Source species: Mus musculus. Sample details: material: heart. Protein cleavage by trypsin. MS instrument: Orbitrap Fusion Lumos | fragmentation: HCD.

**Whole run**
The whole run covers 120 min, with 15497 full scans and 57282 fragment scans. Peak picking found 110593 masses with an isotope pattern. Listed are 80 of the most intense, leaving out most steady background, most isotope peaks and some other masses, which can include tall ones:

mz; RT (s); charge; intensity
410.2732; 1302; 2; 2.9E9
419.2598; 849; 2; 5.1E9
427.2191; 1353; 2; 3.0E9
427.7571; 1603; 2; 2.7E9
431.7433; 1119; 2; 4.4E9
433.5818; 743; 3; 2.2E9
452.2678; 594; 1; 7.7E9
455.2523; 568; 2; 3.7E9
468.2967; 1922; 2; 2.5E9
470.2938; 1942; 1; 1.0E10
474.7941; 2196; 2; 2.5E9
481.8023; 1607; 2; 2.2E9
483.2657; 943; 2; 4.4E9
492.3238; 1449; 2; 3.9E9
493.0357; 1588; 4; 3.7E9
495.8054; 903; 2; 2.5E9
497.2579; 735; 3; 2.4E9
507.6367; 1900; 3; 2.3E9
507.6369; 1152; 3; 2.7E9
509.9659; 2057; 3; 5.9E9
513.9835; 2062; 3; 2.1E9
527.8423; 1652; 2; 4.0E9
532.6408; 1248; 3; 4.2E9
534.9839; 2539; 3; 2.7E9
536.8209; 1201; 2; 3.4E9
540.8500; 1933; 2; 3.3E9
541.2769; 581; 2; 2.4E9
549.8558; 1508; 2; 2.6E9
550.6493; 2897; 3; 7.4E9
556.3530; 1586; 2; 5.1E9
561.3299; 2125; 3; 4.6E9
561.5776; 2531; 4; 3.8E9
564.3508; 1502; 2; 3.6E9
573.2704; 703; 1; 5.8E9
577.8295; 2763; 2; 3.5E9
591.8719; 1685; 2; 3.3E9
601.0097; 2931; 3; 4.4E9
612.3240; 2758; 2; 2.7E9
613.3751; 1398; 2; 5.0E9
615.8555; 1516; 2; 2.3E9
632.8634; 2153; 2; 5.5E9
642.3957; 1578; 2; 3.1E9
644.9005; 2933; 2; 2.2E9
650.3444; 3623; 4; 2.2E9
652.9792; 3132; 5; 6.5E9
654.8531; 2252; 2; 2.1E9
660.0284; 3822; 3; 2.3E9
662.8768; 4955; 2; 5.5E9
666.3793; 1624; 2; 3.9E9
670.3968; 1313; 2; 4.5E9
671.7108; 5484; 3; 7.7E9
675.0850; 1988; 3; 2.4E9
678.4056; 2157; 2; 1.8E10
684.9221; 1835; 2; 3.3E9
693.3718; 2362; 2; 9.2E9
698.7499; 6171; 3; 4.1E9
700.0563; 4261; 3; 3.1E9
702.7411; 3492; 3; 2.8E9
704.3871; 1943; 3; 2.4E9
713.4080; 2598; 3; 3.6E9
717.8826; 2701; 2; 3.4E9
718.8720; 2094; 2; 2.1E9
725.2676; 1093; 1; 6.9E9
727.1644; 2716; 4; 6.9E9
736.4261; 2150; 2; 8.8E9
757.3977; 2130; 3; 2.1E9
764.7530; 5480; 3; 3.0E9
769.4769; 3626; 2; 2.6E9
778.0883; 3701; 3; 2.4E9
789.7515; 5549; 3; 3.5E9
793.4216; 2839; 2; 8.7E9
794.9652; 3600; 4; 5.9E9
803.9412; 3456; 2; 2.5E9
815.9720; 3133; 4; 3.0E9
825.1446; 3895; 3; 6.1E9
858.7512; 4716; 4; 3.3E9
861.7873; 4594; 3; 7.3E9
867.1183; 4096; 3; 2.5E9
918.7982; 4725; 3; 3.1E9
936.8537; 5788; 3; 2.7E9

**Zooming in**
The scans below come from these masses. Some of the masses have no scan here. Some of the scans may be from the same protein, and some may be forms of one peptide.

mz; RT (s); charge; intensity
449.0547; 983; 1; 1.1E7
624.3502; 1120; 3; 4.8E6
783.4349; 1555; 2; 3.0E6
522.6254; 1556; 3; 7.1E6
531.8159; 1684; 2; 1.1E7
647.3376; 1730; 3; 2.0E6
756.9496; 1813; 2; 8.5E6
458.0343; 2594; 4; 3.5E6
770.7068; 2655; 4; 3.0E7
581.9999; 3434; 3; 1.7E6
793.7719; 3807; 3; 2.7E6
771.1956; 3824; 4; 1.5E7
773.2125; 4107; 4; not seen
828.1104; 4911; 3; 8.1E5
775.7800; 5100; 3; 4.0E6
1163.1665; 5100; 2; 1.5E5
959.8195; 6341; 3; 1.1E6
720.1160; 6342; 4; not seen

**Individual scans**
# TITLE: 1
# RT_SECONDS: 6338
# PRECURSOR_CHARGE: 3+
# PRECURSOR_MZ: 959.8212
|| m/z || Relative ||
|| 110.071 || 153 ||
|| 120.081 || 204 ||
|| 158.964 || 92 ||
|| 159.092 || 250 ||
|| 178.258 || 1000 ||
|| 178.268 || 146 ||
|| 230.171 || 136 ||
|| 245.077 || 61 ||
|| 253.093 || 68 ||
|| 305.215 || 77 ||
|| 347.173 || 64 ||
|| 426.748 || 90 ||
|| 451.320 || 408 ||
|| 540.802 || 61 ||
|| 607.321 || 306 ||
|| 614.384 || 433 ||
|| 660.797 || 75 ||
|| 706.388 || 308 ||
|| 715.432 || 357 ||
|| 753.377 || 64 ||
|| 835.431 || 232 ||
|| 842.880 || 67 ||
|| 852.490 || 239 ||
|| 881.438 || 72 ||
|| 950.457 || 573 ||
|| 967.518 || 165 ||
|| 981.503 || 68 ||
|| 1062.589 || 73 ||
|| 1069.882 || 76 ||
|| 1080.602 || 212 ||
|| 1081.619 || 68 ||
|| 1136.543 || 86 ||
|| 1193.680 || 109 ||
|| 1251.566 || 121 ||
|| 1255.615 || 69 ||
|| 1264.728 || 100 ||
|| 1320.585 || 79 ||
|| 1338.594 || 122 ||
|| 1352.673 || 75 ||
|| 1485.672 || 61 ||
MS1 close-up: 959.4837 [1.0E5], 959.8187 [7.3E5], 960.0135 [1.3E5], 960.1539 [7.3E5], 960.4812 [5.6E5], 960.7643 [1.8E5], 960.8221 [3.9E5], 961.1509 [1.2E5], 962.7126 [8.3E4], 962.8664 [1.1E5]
Explained peaks: 451.32 y1; 614.38 y2; 715.43 y3; 852.49 y4; 426.75 y4(2+); 967.52 y5; 1080.60 y6; 540.80 y6(2+); 1193.68 y7; 1264.73 y8; 607.32 b3; 706.39 b4; 835.43 b5; 950.46 b6; 1136.54 b7; 1251.57 b8; 1338.59 b9; 1485.67 b10; 1062.59 y6-18; 1320.59 b9-18; 245.08 internal-ED; 253.09 internal-DH; 347.17 internal-FQA; 110.07 immonium H; 120.08 immonium F; 159.09 immonium W; 305.22 tag ion
Best candidate: [+304.2071]-NGMVEDWDSFQAILDHTYK[+304.2071]
Est. probability: 0.99
Other possibilities: none found

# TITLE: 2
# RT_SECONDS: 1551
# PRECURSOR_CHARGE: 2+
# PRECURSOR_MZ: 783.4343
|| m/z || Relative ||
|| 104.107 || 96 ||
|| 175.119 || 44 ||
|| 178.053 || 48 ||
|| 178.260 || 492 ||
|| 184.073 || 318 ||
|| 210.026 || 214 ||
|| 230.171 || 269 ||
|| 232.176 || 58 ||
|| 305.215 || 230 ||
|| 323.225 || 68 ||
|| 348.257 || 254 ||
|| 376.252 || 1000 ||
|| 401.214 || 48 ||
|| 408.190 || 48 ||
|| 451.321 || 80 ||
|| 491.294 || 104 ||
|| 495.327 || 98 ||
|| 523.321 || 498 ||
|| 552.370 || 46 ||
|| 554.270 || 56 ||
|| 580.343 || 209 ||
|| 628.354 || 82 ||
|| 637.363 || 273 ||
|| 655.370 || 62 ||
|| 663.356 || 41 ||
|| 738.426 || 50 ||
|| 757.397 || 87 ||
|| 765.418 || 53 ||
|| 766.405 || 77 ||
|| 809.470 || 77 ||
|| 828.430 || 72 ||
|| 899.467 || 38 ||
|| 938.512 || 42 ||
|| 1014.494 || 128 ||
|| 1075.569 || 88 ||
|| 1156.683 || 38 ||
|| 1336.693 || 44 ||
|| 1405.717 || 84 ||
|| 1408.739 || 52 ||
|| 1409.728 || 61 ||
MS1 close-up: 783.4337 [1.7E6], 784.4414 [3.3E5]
Explained peaks: 451.32 y1; 552.37 y2; 738.43 y4; 809.47 y5; 938.51 y6; 1075.57 y7; 491.29 b1; 628.35 b2; 757.40 b3; 828.43 b4; 899.47 b5; 1014.49 b6; 305.22 tag ion
Best candidate: [+304.2071]-WHEAADTK[+304.2071]
Est. probability: 0.99
Other possibilities: none found

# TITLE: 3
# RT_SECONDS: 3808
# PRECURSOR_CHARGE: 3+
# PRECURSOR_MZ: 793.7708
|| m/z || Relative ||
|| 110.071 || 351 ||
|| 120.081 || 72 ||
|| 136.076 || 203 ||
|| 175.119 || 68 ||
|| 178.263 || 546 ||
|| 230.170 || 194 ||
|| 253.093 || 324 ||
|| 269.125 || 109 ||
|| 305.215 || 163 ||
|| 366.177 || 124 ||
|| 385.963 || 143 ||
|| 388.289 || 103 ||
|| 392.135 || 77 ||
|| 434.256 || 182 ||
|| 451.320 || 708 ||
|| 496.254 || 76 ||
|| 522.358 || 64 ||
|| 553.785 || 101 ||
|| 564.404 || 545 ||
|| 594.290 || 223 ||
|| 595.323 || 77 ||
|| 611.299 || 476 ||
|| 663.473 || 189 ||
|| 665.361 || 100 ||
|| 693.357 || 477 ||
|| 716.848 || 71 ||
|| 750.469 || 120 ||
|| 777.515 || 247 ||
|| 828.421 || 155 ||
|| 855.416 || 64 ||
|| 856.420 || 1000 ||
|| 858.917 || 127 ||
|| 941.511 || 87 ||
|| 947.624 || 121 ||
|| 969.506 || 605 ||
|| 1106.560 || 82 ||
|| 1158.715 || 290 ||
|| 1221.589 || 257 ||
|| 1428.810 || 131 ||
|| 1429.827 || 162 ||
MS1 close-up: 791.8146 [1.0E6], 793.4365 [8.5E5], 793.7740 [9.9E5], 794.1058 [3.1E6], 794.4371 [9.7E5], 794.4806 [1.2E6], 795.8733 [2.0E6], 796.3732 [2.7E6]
Explained peaks: 451.32 y1; 564.40 y2; 663.47 y3; 777.52 y4; 947.62 y6; 1158.72 y8; 434.26 b1; 594.29 b2; 693.36 b3; 856.42 b4; 969.51 b5; 1106.56 b6; 553.79 b6(2+); 1221.59 b7; 611.30 b7(2+); 716.85 b9(2+); 858.92 b12(2+); 665.36 a3; 828.42 a4; 941.51 a5; 253.09 internal-HD; 269.13 internal-PNG; 366.18 internal-IHD; 496.25 internal-PNGLN; 595.32 internal-PNGLNV; 110.07 immonium H; 136.08 immonium Y; 305.22 tag ion
Best candidate: [+304.2071]-EC[+57.0215]VYIHDPNGLNVLK[+304.2071]
Est. probability: 0.99
Other possibilities: none found

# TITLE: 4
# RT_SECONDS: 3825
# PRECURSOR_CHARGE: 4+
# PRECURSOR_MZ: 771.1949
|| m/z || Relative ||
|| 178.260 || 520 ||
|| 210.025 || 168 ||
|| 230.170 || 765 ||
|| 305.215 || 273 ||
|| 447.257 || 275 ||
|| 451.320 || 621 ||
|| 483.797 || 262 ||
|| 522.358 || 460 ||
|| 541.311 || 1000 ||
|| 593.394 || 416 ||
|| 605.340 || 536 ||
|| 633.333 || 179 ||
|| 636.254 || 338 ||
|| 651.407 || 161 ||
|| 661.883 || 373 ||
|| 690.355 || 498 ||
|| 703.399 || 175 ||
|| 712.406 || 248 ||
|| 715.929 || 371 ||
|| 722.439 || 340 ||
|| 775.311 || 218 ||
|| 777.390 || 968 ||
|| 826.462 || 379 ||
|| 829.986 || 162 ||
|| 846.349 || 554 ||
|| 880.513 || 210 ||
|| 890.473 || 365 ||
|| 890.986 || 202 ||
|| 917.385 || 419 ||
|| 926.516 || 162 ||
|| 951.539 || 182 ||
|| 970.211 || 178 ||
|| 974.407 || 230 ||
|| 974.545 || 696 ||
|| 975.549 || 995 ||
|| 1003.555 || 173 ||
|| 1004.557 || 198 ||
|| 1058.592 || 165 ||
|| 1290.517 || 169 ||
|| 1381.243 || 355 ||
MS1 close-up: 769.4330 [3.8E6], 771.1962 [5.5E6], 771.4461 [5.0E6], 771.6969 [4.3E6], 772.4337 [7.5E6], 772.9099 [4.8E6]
Explained peaks: 451.32 y1; 522.36 y2; 593.39 y3; 722.44 y4; 651.41 y6(2+); 715.93 y7(2+); 829.99 y9(2+); 880.51 y10(2+); 1058.59 y13(2+); 483.80 b3(2+); 541.31 b4(2+); 605.34 b5(2+); 661.88 b6(2+); 712.41 b7(2+); 826.46 b9(2+); 890.99 b10(2+); 703.40 b7-18(2+); 305.22 tag ion
Best candidate: [+304.2071]-NK[+304.2071]DDQITLDEFK[+304.2071]EAAK[+304.2071]
Est. probability: 0.99
Other possibilities: none found

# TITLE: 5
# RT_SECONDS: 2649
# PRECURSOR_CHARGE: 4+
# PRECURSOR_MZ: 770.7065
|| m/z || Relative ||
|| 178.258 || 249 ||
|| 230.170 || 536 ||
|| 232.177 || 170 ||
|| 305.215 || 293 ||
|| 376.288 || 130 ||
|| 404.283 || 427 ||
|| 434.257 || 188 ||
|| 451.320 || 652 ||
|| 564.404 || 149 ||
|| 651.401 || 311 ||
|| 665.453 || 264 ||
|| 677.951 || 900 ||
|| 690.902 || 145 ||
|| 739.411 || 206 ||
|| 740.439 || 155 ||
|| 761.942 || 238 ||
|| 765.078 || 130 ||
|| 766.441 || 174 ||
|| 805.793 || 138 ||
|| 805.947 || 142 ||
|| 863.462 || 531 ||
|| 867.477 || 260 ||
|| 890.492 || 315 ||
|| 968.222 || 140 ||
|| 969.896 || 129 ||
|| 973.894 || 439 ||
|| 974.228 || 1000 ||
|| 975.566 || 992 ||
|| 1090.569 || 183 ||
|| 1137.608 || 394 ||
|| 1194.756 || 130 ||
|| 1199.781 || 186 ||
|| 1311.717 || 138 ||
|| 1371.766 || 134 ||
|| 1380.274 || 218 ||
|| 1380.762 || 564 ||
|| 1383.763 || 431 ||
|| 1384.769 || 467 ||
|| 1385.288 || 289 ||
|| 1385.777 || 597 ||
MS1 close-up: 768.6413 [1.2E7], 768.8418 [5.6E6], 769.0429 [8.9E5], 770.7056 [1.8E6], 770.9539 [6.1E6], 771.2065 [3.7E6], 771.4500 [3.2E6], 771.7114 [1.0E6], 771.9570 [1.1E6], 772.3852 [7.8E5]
Explained peaks: none
Best candidate: no reliable match

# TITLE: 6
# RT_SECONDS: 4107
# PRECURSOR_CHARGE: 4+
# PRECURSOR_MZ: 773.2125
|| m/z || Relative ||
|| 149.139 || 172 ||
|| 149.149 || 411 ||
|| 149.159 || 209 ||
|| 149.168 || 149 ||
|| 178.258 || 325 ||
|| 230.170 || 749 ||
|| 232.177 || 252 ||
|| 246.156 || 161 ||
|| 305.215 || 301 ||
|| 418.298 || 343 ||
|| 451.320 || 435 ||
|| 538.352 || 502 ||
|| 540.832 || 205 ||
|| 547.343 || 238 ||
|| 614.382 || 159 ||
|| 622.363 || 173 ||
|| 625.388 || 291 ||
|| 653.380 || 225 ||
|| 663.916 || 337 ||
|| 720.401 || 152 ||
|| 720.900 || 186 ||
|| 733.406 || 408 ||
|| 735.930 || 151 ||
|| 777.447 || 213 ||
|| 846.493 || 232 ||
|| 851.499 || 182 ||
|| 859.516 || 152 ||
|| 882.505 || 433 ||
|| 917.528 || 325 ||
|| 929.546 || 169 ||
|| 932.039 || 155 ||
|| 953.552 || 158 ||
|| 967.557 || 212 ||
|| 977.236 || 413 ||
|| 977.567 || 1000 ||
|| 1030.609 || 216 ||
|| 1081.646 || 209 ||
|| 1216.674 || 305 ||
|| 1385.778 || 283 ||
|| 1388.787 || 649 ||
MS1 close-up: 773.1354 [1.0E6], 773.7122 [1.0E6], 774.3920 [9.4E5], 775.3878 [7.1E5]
Explained peaks: 451.32 y1; 538.35 y2; 653.38 y3; 614.38 y6(2+); 663.92 y7(2+); 625.39 y9(3+); 418.30 b1; 547.34 b2; 733.41 b4; 846.49 b5; 917.53 b6; 1030.61 b7; 1216.67 b9; 882.51 b11(2+); 932.04 b12(2+); 967.56 b13(2+); 851.50 b16(3+); 305.22 tag ion
Best candidate: [+304.2071]-LEGELALADK[+304.2071]DVAAK[+304.2071]DSK[+304.2071]
Est. probability: 0.99
Other possibilities: none found

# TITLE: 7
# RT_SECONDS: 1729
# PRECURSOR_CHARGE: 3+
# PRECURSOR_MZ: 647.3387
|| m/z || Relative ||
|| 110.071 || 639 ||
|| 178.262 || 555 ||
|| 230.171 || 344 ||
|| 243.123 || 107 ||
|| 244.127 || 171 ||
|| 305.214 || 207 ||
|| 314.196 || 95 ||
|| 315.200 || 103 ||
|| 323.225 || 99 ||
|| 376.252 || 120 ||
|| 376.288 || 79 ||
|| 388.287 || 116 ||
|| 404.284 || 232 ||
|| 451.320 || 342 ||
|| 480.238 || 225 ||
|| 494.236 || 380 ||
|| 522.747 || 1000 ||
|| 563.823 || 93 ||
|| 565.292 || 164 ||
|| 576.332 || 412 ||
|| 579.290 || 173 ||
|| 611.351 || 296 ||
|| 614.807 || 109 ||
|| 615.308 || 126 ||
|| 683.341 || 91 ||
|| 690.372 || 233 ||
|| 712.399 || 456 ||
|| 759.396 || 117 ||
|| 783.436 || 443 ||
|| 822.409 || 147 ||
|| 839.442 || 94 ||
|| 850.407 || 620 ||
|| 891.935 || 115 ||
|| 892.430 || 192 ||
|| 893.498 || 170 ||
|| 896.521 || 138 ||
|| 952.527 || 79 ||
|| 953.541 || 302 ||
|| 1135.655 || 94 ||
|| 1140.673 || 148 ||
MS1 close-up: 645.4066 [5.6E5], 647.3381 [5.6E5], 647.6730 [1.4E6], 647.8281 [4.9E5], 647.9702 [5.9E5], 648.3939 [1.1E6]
Explained peaks: 451.32 y1; 611.35 y2; 712.40 y3; 783.44 y4; 896.52 y5; 953.54 y6; 404.28 b1; 576.33 b3; 690.37 b5; 850.41 b6; 494.24 b7(2+); 522.75 b8(2+); 579.29 b9(2+); 614.81 b10(2+); 376.29 a1; 822.41 a6; 110.07 immonium H; 305.21 tag ion; 615.31 b10(2+) isotope
Best candidate: [+304.2071]-VGN[+0.9840]GGC[+57.0215]HGLATC[+57.0215]K[+304.2071]
Est. probability: 0.98
Other possibilities: none found

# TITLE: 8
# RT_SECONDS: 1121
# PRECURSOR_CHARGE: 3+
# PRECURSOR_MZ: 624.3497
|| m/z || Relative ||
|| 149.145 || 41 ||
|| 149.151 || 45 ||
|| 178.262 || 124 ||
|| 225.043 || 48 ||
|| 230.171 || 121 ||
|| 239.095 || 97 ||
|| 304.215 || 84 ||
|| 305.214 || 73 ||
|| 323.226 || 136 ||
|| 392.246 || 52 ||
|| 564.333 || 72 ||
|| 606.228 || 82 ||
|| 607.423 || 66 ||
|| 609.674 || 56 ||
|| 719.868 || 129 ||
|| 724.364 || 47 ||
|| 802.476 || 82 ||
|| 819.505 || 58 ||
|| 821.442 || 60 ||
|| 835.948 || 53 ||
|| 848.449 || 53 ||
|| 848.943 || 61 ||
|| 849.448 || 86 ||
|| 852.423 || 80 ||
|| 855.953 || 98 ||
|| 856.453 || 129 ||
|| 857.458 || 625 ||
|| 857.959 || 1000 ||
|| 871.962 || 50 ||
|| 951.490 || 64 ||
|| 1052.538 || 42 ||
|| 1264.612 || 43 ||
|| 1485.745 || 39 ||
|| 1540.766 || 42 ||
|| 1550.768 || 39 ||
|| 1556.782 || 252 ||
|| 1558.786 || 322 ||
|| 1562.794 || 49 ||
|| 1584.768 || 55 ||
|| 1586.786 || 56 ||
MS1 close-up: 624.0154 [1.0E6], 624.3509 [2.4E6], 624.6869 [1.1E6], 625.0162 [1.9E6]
Explained peaks: 607.42 y2; 304.22 y2(2+); 819.51 y4; 392.25 b1; 564.33 b3; 724.36 b4; 852.42 b5; 951.49 b6; 1052.54 b7; 1264.61 b9; 802.48 y4-17; 305.21 tag ion
Best candidate: [+304.2071]-SATC[+57.0215]QVTPDRK[+304.2071]
Est. probability: 0.90
Other possibilities: none found

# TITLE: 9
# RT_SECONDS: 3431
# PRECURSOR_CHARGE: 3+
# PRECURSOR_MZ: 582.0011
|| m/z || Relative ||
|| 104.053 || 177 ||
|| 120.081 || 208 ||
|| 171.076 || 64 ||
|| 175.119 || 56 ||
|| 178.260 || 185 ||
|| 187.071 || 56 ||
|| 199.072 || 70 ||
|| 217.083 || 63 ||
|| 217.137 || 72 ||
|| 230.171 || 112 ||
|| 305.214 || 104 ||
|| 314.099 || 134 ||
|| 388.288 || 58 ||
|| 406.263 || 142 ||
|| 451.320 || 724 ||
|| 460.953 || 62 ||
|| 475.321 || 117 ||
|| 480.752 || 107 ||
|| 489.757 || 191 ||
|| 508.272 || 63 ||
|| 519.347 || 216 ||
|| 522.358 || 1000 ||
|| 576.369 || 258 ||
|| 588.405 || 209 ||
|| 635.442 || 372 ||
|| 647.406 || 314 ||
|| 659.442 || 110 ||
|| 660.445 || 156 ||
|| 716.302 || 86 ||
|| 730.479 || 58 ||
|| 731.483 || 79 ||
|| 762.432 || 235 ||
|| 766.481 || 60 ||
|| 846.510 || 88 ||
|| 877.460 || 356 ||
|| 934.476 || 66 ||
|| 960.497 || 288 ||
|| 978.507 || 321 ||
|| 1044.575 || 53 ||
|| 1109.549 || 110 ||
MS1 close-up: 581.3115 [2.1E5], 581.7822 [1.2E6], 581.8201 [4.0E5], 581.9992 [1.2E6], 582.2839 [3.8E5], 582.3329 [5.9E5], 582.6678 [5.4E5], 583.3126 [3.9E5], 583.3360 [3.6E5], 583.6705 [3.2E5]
Explained peaks: 451.32 y1; 522.36 y2; 635.44 y3; 766.48 y4; 406.26 b1; 519.35 b2; 576.37 b3; 647.41 b4; 762.43 b5; 877.46 b6; 978.51 b7; 1109.55 b8; 960.50 b7-18; 187.07 internal-AD; 199.07 internal-DT-18; 217.08 internal-DT; 104.05 immonium M; 305.21 tag ion
Best candidate: [+304.2071]-TLGADDTMLAK[+304.2071]
Est. probability: 0.99
Other possibilities: none found

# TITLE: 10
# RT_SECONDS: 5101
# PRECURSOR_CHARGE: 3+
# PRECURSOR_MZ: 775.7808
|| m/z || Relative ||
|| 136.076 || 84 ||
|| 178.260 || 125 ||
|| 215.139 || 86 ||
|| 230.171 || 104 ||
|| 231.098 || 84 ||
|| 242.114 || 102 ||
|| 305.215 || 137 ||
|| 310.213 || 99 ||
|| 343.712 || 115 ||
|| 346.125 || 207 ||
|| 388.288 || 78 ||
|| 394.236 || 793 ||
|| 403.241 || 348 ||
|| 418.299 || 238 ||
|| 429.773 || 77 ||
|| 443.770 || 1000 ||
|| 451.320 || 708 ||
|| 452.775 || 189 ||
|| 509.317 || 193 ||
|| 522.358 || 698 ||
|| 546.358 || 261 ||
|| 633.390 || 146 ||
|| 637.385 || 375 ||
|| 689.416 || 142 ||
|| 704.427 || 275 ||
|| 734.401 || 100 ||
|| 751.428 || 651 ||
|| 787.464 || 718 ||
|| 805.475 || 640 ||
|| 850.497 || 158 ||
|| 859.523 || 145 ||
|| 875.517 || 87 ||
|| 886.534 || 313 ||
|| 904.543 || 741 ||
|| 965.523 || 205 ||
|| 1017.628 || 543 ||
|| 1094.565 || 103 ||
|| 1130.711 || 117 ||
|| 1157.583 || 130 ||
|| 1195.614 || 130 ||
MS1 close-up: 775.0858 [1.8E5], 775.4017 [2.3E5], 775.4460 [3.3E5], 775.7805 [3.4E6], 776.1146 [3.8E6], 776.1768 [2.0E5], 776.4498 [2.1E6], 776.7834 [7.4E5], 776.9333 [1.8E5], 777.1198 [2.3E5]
Explained peaks: 451.32 y1; 522.36 y2; 637.39 y3; 751.43 y4; 850.50 y5; 965.52 y6; 1094.57 y7; 1195.61 y8; 418.30 b1; 546.36 b2; 633.39 b3; 704.43 b4; 805.48 b5; 904.54 b6; 1017.63 b7; 1130.71 b8; 734.40 y4-17; 787.46 b5-18; 886.53 b6-18; 215.14 internal-LT; 231.10 internal-TE; 346.13 internal-TED; 305.22 tag ion
Best candidate: [+304.2071]-IQSATVLLTEDVNDAK[+304.2071]
Est. probability: 0.99
Other possibilities: none found

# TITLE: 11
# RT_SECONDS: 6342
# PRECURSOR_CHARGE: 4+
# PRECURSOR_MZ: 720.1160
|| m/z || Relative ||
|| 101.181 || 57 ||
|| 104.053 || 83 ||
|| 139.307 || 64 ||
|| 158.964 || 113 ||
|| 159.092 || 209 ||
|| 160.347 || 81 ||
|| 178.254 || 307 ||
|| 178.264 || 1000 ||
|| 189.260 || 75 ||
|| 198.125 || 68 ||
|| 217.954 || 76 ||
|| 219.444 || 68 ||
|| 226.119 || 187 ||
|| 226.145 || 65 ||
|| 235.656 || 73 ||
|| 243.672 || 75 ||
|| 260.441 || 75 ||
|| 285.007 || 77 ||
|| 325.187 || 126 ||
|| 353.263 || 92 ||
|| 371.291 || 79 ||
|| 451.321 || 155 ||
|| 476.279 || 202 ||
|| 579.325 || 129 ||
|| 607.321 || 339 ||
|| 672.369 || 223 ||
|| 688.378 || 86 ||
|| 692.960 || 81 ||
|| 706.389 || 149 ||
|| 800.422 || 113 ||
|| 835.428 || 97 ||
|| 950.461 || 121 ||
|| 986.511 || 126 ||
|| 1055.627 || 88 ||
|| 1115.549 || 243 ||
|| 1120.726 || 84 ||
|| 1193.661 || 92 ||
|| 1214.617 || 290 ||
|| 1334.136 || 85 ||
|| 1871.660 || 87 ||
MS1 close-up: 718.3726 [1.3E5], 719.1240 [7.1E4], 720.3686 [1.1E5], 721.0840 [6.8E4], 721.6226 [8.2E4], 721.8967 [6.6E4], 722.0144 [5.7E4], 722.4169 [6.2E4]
Same neutral mass as scan 1, in a different charge state and at about the same time. The peaks in common include scan 1's b3, b4, b5, b6 and y1.
Explained peaks: 451.32 y1; 476.28 b2; 607.32 b3; 706.39 b4; 835.43 b5; 950.46 b6; 688.38 b4-18; 579.33 a3; 104.05 immonium M; 159.09 immonium W
Best candidate: [+304.2071]-NGMVEDWDSFQAILDHTYK[+304.2071]
Est. probability: 0.90
Other possibilities: none found

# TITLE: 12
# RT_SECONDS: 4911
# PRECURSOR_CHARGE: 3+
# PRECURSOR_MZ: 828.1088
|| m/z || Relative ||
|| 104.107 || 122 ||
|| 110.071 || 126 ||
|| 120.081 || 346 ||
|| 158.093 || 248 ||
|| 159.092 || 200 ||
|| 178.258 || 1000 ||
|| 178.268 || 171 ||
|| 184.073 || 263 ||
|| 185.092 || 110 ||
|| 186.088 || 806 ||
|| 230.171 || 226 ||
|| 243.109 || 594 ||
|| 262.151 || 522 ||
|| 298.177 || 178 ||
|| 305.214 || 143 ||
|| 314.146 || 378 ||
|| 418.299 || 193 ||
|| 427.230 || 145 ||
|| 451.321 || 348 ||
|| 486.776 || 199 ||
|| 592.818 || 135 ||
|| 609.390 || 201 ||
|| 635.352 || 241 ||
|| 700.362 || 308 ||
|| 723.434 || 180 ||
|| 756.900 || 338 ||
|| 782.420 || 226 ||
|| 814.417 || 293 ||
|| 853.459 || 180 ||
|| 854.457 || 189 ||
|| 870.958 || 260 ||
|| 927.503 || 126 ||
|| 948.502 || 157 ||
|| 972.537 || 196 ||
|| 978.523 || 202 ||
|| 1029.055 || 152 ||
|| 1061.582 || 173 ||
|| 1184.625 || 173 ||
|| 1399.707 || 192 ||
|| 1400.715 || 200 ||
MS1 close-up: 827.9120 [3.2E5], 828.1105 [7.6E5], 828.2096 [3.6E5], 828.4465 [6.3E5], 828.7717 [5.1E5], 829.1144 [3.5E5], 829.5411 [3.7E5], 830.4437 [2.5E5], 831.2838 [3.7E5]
Explained peaks: 262.15 y2; 972.54 y5; 486.78 y5(2+); 1184.63 y7; 592.82 y7(2+); 1399.71 y10; 700.36 y10(2+); 756.90 y11(2+); 814.42 y12(2+); 870.96 y13(2+); 927.50 y14(2+); 186.09 b2; 243.11 b3; 314.15 b4; 427.23 b5; 158.09 a2; 185.09 internal-SP; 305.21 tag ion; 1400.72 y10 isotope
Best candidate: NAGALTTLLDLGASPDYK[+304.2071]DSR
Est. probability: 0.99
Other possibilities: none found

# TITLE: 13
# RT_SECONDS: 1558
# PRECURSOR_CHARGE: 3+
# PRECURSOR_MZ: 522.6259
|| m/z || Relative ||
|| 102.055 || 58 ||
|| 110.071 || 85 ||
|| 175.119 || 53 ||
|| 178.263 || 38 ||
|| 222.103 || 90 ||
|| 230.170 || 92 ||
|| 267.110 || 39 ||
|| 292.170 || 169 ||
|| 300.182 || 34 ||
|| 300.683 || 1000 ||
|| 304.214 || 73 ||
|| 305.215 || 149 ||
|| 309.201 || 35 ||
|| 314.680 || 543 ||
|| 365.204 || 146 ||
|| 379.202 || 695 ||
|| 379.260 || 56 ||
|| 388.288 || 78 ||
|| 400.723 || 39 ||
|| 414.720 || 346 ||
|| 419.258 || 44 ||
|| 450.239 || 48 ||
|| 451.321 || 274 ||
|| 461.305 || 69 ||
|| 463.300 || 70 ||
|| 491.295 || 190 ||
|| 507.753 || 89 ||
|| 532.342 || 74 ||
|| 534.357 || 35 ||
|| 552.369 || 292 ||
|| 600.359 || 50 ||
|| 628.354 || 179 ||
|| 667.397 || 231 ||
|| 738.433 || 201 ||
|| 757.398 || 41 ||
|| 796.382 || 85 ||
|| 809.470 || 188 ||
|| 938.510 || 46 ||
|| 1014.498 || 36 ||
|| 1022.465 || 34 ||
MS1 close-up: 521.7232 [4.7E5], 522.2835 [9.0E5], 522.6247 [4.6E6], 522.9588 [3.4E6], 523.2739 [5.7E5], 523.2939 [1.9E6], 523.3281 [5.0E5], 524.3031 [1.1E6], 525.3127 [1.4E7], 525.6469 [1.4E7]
The same neutral mass as scan 2, at another charge and at about the same time. The peaks in common include that scan's b2, b3, b6, y1, y2, y4, y5 and y6.
Explained peaks: 451.32 y1; 552.37 y2; 667.40 y3; 738.43 y4; 809.47 y5; 938.51 y6; 491.30 b1; 628.35 b2; 314.68 b2(2+); 757.40 b3; 379.20 b3(2+); 414.72 b4(2+); 450.24 b5(2+); 1014.50 b6; 507.75 b6(2+); 534.36 y2-18; 463.30 a1; 600.36 a2; 267.11 internal-HE; 102.06 immonium E; 110.07 immonium H; 305.22 tag ion
Best candidate: [+304.2071]-WHEAADTK[+304.2071]
Est. probability: 0.99
Other possibilities: none found

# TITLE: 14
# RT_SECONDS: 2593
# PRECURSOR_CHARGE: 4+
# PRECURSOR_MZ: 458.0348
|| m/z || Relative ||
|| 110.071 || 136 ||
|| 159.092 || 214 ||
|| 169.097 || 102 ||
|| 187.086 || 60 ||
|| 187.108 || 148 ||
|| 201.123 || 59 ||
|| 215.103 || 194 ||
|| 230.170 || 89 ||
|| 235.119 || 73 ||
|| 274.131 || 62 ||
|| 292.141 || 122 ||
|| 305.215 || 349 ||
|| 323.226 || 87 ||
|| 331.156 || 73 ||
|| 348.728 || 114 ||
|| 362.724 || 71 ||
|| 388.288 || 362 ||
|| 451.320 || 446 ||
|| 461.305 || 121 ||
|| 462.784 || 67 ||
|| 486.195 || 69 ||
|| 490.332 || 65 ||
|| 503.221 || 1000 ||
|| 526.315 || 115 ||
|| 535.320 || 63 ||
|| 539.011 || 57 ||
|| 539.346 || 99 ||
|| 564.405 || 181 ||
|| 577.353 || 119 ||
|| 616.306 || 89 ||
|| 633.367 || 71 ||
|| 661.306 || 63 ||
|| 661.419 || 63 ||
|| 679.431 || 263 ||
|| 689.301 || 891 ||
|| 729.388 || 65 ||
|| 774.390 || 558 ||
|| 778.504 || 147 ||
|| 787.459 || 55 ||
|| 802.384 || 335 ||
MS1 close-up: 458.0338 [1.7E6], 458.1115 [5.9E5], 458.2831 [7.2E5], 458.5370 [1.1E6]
Explained peaks: 451.32 y1; 564.41 y2; 679.43 y3; 778.50 y4; 535.32 y7(2+); 539.01 y9(3+); 577.35 y10(3+); 215.10 b2; 526.32 b7(2+); 633.37 b9(2+); 661.42 y3-18; 187.11 a2; 292.14 internal-GPH; 110.07 immonium H; 305.22 tag ion; 539.35 y9(3+) isotope
Best candidate: VDLK[+304.2071]GPHVDLK[+304.2071]
Est. probability: 0.99
Other possibilities: none found

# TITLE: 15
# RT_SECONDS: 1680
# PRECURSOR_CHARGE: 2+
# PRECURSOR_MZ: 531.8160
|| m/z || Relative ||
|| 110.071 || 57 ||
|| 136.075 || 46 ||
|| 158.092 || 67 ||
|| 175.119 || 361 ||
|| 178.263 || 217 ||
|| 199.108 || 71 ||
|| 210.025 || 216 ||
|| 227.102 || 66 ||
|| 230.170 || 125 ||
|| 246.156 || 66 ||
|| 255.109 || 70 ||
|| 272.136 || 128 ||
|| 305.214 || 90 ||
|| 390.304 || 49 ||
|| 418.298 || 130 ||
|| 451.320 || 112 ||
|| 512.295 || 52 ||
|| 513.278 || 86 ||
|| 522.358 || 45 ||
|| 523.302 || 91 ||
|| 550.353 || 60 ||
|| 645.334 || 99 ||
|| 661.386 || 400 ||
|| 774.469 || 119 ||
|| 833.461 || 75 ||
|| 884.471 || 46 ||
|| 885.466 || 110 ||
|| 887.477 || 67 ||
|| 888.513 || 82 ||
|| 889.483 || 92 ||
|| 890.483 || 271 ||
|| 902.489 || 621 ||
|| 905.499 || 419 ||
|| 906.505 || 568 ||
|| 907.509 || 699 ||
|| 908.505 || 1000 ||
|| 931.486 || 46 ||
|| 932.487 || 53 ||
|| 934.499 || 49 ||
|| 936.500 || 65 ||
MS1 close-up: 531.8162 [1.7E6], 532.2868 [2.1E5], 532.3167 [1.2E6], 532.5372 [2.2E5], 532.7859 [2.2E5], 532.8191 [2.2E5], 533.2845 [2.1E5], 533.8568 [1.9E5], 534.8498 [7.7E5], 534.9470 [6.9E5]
Explained peaks: 175.12 y1; 645.33 y6; 418.30 b1; 661.39 b4; 774.47 b5; 888.51 b6; 158.09 y1-17; 272.14 y2-17; 513.28 y5-17; 390.30 a1; 523.30 precursor-17(2+); 305.21 tag ion
Best candidate: [+304.2071]-LDGALNR
Est. probability: 0.30
Other possibilities: [+304.2071]-LDGAINR, 0.05
Mass alone cannot separate the I and L versions.

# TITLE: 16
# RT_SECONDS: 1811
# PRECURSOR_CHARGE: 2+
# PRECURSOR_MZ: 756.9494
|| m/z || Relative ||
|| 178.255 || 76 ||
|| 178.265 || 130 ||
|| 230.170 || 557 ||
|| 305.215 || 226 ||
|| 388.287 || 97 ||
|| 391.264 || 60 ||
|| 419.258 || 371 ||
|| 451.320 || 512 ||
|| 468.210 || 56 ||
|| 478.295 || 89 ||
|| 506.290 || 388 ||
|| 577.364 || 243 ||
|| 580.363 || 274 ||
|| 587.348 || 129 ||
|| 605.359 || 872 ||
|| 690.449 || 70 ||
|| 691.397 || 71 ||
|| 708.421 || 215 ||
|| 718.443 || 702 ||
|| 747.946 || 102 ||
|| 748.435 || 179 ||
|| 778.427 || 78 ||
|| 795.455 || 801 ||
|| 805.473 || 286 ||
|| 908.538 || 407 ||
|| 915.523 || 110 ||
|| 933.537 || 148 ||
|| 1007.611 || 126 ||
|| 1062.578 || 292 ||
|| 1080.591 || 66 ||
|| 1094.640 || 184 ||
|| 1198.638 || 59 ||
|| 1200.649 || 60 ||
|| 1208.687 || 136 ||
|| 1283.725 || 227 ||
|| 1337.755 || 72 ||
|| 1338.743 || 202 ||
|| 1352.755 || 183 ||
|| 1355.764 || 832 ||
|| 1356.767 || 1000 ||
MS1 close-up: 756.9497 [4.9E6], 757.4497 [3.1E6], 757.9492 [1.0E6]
Explained peaks: 451.32 y1; 580.36 y2; 708.42 y3; 795.46 y4; 908.54 y5; 1007.61 y6; 1094.64 y7; 419.26 b1; 506.29 b2; 605.36 b3; 718.44 b4; 805.47 b5; 933.54 b6; 1062.58 b7; 691.40 y3-17; 778.43 y4-17; 587.35 b3-18; 915.52 b6-18; 391.26 a1; 478.30 a2; 577.36 a3; 690.45 a4; 747.95 precursor-18(2+); 748.44 precursor-17(2+); 305.22 tag ion
Best candidate: [+304.2071]-NSVISQEK[+304.2071]
Est. probability: 0.99
Other possibilities: none found

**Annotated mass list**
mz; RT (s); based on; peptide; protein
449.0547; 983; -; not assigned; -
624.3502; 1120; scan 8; [+304.2071]-SATC[+57.0215]QVTPDRK[+304.2071]; Stab1
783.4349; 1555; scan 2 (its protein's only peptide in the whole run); [+304.2071]-WHEAADTK[+304.2071]; Crmp1 (rests on one peptide)
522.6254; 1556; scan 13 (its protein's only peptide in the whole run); [+304.2071]-WHEAADTK[+304.2071]; Crmp1 (rests on one peptide)
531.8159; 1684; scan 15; [+304.2071]-LDGALNR (only a guess); Phka1 (or a close relative), if the peptide is right
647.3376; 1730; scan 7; [+304.2071]-VGN[+0.9840]GGC[+57.0215]HGLATC[+57.0215]K[+304.2071]; Stab1
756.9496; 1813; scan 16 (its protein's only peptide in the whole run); [+304.2071]-NSVISQEK[+304.2071]; Entpd1 (rests on one peptide)
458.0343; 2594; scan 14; VDLK[+304.2071]GPHVDLK[+304.2071]; Ahnak2
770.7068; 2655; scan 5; not assigned; -
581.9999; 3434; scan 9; [+304.2071]-TLGADDTMLAK[+304.2071]; Phka1
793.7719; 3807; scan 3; [+304.2071]-EC[+57.0215]VYIHDPNGLNVLK[+304.2071]; Stab1
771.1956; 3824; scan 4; [+304.2071]-NK[+304.2071]DDQITLDEFK[+304.2071]EAAK[+304.2071]; Vsnl1
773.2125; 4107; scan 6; [+304.2071]-LEGELALADK[+304.2071]DVAAK[+304.2071]DSK[+304.2071]; Ahnak2
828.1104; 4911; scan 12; NAGALTTLLDLGASPDYK[+304.2071]DSR; Shank3
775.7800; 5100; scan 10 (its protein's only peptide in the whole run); [+304.2071]-IQSATVLLTEDVNDAK[+304.2071]; Fbxo22 (rests on one peptide)
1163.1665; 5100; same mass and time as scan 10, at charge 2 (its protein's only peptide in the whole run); [+304.2071]-IQSATVLLTEDVNDAK[+304.2071]; Fbxo22 (rests on one peptide)
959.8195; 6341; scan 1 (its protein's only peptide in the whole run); [+304.2071]-NGMVEDWDSFQAILDHTYK[+304.2071]; Actl6a (rests on one peptide)
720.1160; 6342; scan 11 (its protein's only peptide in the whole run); [+304.2071]-NGMVEDWDSFQAILDHTYK[+304.2071]; Actl6a (rests on one peptide)

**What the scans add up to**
- Scans 3, 7 and 8: 3 peptides of Stabilin-1 (Stab1, Q8R4Y4). These scans cover residues 330-340, 691-705 and 954-966 of its 2571 residues.
- Scans 6 and 14: 2 peptides of AHNAK nucleoprotein 2 (Ahnak2, A0A7N9VR94). These scans cover residues 603-613 and 649-666 of its 3501 residues.